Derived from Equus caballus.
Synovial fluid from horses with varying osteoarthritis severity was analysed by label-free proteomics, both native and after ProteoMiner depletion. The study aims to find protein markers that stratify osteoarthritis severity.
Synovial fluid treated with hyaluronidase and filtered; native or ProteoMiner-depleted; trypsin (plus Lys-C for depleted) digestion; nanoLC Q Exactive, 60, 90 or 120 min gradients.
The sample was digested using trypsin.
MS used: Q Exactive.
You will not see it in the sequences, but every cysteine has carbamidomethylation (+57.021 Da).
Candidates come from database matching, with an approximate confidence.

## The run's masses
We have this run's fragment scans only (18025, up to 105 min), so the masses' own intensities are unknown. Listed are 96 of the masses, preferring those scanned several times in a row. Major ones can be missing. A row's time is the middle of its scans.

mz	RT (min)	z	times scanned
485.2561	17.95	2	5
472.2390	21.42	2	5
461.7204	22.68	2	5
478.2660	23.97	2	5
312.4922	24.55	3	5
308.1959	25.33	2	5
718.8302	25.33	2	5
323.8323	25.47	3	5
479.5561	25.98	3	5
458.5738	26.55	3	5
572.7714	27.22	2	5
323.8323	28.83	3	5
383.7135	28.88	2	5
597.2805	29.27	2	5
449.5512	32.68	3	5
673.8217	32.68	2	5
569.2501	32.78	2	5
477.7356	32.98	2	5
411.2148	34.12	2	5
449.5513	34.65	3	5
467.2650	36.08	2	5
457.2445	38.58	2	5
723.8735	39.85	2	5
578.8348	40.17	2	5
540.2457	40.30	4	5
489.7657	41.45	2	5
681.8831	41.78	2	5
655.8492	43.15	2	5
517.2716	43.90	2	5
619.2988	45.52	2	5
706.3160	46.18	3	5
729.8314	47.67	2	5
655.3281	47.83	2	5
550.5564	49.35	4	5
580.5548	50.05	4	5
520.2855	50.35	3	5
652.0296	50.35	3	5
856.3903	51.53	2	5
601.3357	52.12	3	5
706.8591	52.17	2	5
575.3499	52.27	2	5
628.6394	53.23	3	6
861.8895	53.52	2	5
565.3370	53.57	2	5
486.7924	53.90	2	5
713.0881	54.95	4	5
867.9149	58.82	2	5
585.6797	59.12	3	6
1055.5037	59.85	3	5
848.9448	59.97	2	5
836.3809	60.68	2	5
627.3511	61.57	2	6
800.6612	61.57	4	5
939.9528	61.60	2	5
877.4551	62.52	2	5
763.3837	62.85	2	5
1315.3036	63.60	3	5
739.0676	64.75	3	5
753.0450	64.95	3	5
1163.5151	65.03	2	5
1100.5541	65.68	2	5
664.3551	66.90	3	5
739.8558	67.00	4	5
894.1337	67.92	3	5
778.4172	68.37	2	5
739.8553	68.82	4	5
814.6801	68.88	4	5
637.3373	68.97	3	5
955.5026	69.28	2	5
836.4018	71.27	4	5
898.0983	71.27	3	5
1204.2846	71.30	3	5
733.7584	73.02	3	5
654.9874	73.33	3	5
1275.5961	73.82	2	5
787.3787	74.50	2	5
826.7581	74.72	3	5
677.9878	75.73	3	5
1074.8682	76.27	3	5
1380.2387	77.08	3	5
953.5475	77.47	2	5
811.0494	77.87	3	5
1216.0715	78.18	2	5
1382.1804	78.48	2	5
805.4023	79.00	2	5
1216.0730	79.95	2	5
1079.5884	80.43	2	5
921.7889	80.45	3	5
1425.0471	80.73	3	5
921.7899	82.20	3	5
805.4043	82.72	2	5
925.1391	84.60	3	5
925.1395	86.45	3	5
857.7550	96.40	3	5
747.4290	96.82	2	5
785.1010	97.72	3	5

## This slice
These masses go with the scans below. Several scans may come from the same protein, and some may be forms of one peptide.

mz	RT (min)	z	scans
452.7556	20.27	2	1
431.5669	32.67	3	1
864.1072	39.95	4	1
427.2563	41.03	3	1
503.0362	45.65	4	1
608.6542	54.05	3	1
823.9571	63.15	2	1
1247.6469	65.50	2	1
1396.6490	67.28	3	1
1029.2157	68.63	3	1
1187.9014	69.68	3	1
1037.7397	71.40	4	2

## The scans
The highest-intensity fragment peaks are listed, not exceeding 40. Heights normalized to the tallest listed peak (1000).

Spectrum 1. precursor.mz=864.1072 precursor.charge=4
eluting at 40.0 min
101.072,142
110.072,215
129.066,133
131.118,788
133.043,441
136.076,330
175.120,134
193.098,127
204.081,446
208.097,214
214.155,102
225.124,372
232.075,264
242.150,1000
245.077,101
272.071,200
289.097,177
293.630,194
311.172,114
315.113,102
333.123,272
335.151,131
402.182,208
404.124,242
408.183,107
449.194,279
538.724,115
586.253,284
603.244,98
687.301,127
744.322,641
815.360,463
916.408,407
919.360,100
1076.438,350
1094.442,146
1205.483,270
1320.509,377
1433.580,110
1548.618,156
Top hit: IQCATGYEQSEHNVCQDIDECTAGTHNCR
Probability: 0.99
Next best: n/a
Source protein: EGF-containing fibulin-like extracellular matrix protein 1 (EFEMP1, F6PVG3)
Assignments:
101.072,imm(Q)
110.072,imm(H)
129.066,int. AG
133.043,imm(C(cam))
136.076,imm(Y)
175.120,y(1)
204.081,int. CA-28
214.155,a(2)
225.124,b(2)-17
232.075,int. CA
242.150,b(2)
245.077,int. DE
289.097,int. QC
293.630,y(4)(2+)
315.113,int. CAT-18
333.123,int. CAT
335.151,y(2)
402.182,b(3)
404.124,int. CQD
408.183,y(7)(2+)
449.194,y(3)
538.724,y(9)(2+)
586.253,y(4)
603.244,y(10)(2+)
687.301,y(5)
744.322,y(6)
815.360,y(7)
916.408,y(8)
1076.438,y(9)
1205.483,y(10)
1320.509,y(11)
1548.618,y(13)

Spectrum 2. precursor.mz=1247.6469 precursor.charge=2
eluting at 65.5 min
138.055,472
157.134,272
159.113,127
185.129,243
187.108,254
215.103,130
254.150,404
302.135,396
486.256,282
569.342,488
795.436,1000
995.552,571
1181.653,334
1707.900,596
Top hit: AISVDVSDPDNSLSVSIPEPSPLR
Probability: 0.90
Next best: n/a
Source protein: Aggrecan core protein (ACAN, F7C3C6)
Assignments:
157.134,a(2)
159.113,int. SV-28
185.129,b(2)
187.108,int. SV
215.103,int. VD
254.150,b(3)-18
302.135,int. SVD
486.256,b(5)
569.342,y(5)
795.436,y(7)
995.552,y(9)
1181.653,y(11)
1707.900,y(16)

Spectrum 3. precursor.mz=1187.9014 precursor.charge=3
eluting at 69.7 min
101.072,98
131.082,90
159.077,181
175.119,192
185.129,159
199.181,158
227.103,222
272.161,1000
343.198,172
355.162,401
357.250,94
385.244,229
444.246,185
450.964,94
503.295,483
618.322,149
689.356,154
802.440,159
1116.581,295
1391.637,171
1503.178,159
Top hit: SAIIATPEQLQAAYEDGFHQCDAGWLADQTVR
Probability: 0.90
Next best: n/a
Source protein: Aggrecan core protein (ACAN, F7C3C6)
Assignments:
101.072,imm(Q)
131.082,a(2)
159.077,b(2)
175.119,y(1)
185.129,int. AI
227.103,int. PE
272.161,b(3)
355.162,int. PEQ
357.250,a(4)
385.244,b(4)
503.295,y(4)
618.322,y(5)
689.356,y(6)
802.440,y(7)
1116.581,y(10)
1391.637,y(12)
1503.178,y(26)(2+)

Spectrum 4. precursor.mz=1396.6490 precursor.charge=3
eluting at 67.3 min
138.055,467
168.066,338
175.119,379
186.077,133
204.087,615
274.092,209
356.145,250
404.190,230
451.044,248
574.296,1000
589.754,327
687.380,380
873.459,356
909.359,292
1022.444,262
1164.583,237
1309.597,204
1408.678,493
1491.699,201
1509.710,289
Top hit: CREQ[Ammonia-loss]QSHLSSIVTPEEQEFVNNNAQDYQWIGLNDR
Probability: 0.20
Next best: CREQQ[Ammonia-loss]SHLSSIVTPEEQEFVNNNAQDYQWIGLNDR (0.20)
Source protein: Aggrecan core protein (ACAN, F7C3C6), if the peptide is right
Assignments (best match):
175.119,y(1)
356.145,int. PEE
404.190,y(3)
574.296,y(5)
589.754,b(10)-18(2+)
687.380,y(6)
873.459,y(7)
909.359,b(7)
1022.444,b(8)
1164.583,y(9)
1309.597,b(11)
1408.678,b(12)
1491.699,b(13)-18
1509.710,b(13)

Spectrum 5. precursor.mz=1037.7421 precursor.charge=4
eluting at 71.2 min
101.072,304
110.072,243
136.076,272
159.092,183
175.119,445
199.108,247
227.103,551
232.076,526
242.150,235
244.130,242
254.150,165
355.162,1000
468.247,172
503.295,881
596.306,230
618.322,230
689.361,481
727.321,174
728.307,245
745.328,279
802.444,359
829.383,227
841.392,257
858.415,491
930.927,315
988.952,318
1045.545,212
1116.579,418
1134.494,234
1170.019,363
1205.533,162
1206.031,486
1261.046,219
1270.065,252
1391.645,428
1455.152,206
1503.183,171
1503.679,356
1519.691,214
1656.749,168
Relative to scan 3, this peptide measures about 586.26 Da heavier. The peaks in common include scan 3's y(1), y(4), y(5), y(6), y(7), y(10), y(12) and y(26)(2+). Moved by the same mass: scan 3's b(2) to 745.328 (b(7) here), b(3) to 858.415 (b(8) here).
Top hit: ACLQNSAIIATPEQLQAAYEDGFHQCDAGWLADQTVR
Probability: 0.99
Next best: n/a
Source protein: Aggrecan core protein (ACAN, F7C3C6)
Assignments:
101.072,imm(Q)
110.072,imm(H)
136.076,imm(Y)
159.092,imm(W)
175.119,y(1)
199.108,int. TP
227.103,int. PE
232.076,b(2)
242.150,int. LQ
355.162,int. PEQ
468.247,int. PEQL
503.295,y(4)
596.306,int. PEQLQ
618.322,y(5)
689.361,y(6)
727.321,b(7)-18
728.307,b(7)-17
745.328,b(7)
802.444,y(7)
841.392,b(8)-17
858.415,b(8)
930.927,y(16)(2+)
1045.545,y(9)
1116.579,y(10)
1134.494,y(19)(2+)
1170.019,y(20)(2+)
1205.533,y(21)(2+)
1261.046,y(22)-17(2+)
1391.645,y(12)
1503.183,y(26)(2+)
1503.679,y(26)(2+) iso1
1519.691,y(13)
1656.749,y(14)

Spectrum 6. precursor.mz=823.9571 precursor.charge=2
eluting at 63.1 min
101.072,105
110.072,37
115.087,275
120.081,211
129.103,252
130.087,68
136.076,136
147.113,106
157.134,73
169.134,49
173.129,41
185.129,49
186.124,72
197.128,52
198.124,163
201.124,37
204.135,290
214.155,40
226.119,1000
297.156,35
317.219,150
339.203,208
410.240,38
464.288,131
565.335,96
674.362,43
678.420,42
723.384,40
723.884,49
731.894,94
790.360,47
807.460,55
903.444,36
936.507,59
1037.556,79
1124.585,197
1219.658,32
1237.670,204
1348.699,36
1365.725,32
Top hit: IAPQLSTEELTFLGK
Probability: 0.99
Next best: n/a
Source protein: Afamin (AFM, F7B3I5)
Assignments:
101.072,imm(Q)
120.081,imm(F)
129.103,y(1)-18
130.087,y(1)-17
147.113,y(1)
157.134,a(2)
173.129,int. LS-28
185.129,b(2)
186.124,y(2)-18
198.124,int. PQ-28
201.124,int. LS
204.135,y(2)
226.119,int. PQ
297.156,int. APQ
317.219,y(3)
339.203,int. PQL
410.240,b(4)
464.288,y(4)
565.335,y(5)
674.362,y(12)-18(2+)
678.420,y(6)
723.384,y(13)-17(2+)
723.884,y(13)-17(2+) iso1
731.894,y(13)(2+)
807.460,y(7)
936.507,y(8)
1037.556,y(9)
1124.585,y(10)
1219.658,y(11)-18
1237.670,y(11)
1348.699,y(12)-17
1365.725,y(12)

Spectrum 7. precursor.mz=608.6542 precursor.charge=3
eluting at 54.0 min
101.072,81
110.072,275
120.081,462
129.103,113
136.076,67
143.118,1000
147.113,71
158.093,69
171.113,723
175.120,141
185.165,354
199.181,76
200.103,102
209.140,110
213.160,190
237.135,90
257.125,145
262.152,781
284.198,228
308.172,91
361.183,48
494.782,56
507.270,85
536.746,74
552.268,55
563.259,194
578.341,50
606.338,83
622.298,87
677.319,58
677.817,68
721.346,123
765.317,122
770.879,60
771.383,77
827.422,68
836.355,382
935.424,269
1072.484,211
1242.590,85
Top hit: AVLVAQGLHVASDWDSR
Probability: 0.99
Next best: n/a
Source protein: Secreted phosphoprotein 1 (SPP1, F7AYC1)
Assignments:
101.072,imm(Q)
110.072,imm(H)
143.118,a(2)
158.093,y(1)-17
171.113,b(2)
175.120,y(1)
185.165,int. VL-28
200.103,int. AQ
209.140,int. HV-28
213.160,int. VL
237.135,int. HV
257.125,int. AQG
262.152,y(2)
284.198,b(3)
308.172,int. GLH
536.746,y(9)(2+)
563.259,y(4)
677.319,y(12)-17(2+)
677.817,y(12)-17(2+) iso1
721.346,y(13)(2+)
765.317,y(6)
770.879,y(14)(2+)
771.383,y(14)(2+) iso1
827.422,y(15)(2+)
836.355,y(7)
935.424,y(8)
1072.484,y(9)
1242.590,y(11)

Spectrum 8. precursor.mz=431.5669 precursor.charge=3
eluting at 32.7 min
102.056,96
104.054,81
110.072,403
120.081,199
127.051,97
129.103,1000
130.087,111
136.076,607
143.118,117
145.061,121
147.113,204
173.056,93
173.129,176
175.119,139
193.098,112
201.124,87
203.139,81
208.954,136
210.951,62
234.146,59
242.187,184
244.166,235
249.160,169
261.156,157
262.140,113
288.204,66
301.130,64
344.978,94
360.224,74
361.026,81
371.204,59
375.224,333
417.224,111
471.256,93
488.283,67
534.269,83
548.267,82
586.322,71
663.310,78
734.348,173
Top hit: RPYMASVQVGGK
Probability: 0.99
Next best: n/a
Source protein: Complement factor D (A0A3Q2LBP6)
Assignments:
104.054,imm(M)
129.103,y(1)-18
130.087,y(1)-17
136.076,imm(Y)
147.113,y(1)
261.156,y(3)
360.224,y(4)
417.224,b(3)
471.256,y(5)-17
488.283,y(5)
548.267,b(4)

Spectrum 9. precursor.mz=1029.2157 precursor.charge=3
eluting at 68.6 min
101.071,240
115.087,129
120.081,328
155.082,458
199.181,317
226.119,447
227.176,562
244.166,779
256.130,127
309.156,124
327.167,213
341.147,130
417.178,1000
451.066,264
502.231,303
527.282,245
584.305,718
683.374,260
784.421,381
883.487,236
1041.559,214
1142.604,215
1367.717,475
Top hit: LLLPGTYTVTATAPGFDPQTASVTVGPGEPK
Probability: 0.90
Next best: n/a
Source protein: Carboxypeptidase N catalytic chain (CPN1, F6WZA8)
Assignments:
101.071,imm(Q)
120.081,imm(F)
155.082,int. PG
199.181,a(2)
226.119,int. PQ
227.176,b(2)
244.166,y(2)
256.130,int. PGT
309.156,int. PQT-18
327.167,int. PQT
341.147,int. DPQ
417.178,int. PGFD
527.282,y(5)
584.305,y(6)
683.374,y(7)
784.421,y(8)
883.487,y(9)
1041.559,y(11)
1142.604,y(12)
1367.717,y(14)

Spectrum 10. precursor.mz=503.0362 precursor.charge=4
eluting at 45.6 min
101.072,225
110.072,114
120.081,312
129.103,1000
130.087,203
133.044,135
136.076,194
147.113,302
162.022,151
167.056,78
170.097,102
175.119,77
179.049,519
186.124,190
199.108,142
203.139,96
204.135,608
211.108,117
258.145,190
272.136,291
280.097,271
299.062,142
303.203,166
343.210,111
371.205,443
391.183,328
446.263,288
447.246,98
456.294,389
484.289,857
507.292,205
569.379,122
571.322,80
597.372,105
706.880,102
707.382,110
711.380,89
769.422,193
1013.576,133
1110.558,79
Top hit: RDVLLN[Deamidated]GVQPSRADALVGK
Probability: 0.98
Next best: n/a
Source protein: Complement C3 (C3, A0A9L0RG95)
Assignments:
101.072,imm(Q)
129.103,y(1)-18
130.087,y(1)-17
147.113,y(1)
186.124,y(2)-18
204.135,y(2)
272.136,b(2)
303.203,y(3)
343.210,a(3)
371.205,b(3)
456.294,a(4)
484.289,b(4)
507.292,y(10)(2+)
569.379,a(5)
571.322,y(11)(2+)
597.372,b(5)
706.880,y(14)(2+)
707.382,y(14)(2+) iso1
769.422,b(7)
1013.576,y(10)

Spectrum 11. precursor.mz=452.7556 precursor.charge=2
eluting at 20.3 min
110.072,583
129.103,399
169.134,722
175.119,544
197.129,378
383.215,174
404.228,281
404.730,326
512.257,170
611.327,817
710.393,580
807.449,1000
Top hit: PPVVEHAR
Probability: 0.99
Next best: n/a
Source protein: Aggrecan core protein (ACAN, F7C3C6)
Assignments:
110.072,imm(H)
169.134,int. PV-28
175.119,y(1)
197.129,int. PV
383.215,y(3)
404.228,y(7)(2+)
512.257,y(4)
611.327,y(5)
710.393,y(6)
807.449,y(7)

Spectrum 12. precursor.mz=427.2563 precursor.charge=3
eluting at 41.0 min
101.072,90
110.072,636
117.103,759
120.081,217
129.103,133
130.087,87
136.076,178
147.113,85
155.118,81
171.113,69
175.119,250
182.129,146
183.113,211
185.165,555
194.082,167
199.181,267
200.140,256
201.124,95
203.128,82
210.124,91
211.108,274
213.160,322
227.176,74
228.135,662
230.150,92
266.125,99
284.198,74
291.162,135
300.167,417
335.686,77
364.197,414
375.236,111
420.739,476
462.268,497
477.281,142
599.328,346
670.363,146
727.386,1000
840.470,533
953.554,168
Top hit: VQVLLGAHSLSR
Probability: 0.99
Next best: n/a
Source protein: Complement factor D (A0A3Q2LBP6)
Assignments:
101.072,imm(Q)
110.072,imm(H)
171.113,int. LG
175.119,y(1)
183.113,int. SL-18
185.165,int. VL-28
199.181,int. LL-28
200.140,a(2)
201.124,int. SL
210.124,b(2)-18
211.108,b(2)-17
213.160,int. VL
227.176,int. LL
228.135,b(2)
266.125,int. GAH
284.198,int. LLG
291.162,y(5)-18(2+)
300.167,y(5)(2+)
335.686,y(6)(2+)
364.197,y(7)(2+)
375.236,y(3)
420.739,y(8)(2+)
462.268,y(4)
477.281,y(9)(2+)
599.328,y(5)
670.363,y(6)
727.386,y(7)
840.470,y(8)
953.554,y(9)

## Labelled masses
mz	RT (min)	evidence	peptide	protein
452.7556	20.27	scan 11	PPVVEHAR	ACAN
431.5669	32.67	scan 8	RPYMASVQVGGK	Complement factor D (A0A3Q2LBP6)
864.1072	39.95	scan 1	IQCATGYEQSEHNVCQDIDECTAGTHNCR	EFEMP1
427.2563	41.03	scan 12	VQVLLGAHSLSR	Complement factor D (A0A3Q2LBP6)
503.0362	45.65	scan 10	RDVLLN[Deamidated]GVQPSRADALVGK	Complement C3 (A0A9L0RG95)
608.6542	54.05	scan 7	AVLVAQGLHVASDWDSR	SPP1
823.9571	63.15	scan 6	IAPQLSTEELTFLGK	AFM
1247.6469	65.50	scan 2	AISVDVSDPDNSLSVSIPEPSPLR	ACAN
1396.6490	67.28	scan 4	CREQ[Ammonia-loss]QSHLSSIVTPEEQEFVNNNAQDYQWIGLNDR (only a guess)	ACAN, if the peptide is right
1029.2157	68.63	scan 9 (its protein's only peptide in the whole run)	LLLPGTYTVTATAPGFDPQTASVTVGPGEPK	CPN1 (rests on one peptide)
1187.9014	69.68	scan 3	SAIIATPEQLQAAYEDGFHQCDAGWLADQTVR	ACAN
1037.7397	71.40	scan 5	ACLQNSAIIATPEQLQAAYEDGFHQCDAGWLADQTVR	ACAN

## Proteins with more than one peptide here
- Scans 2, 3, 5 and 11: 4 peptides of Aggrecan core protein (ACAN, F7C3C6). These scans cover residues 17-40, 174-210 and 2585-2592 of its 2665 residues. Scan 4 may belong here too.
- Scans 8 and 12: 2 peptides of Complement factor D (A0A3Q2LBP6). These scans cover residues 197-208 and 236-247 of its 419 residues.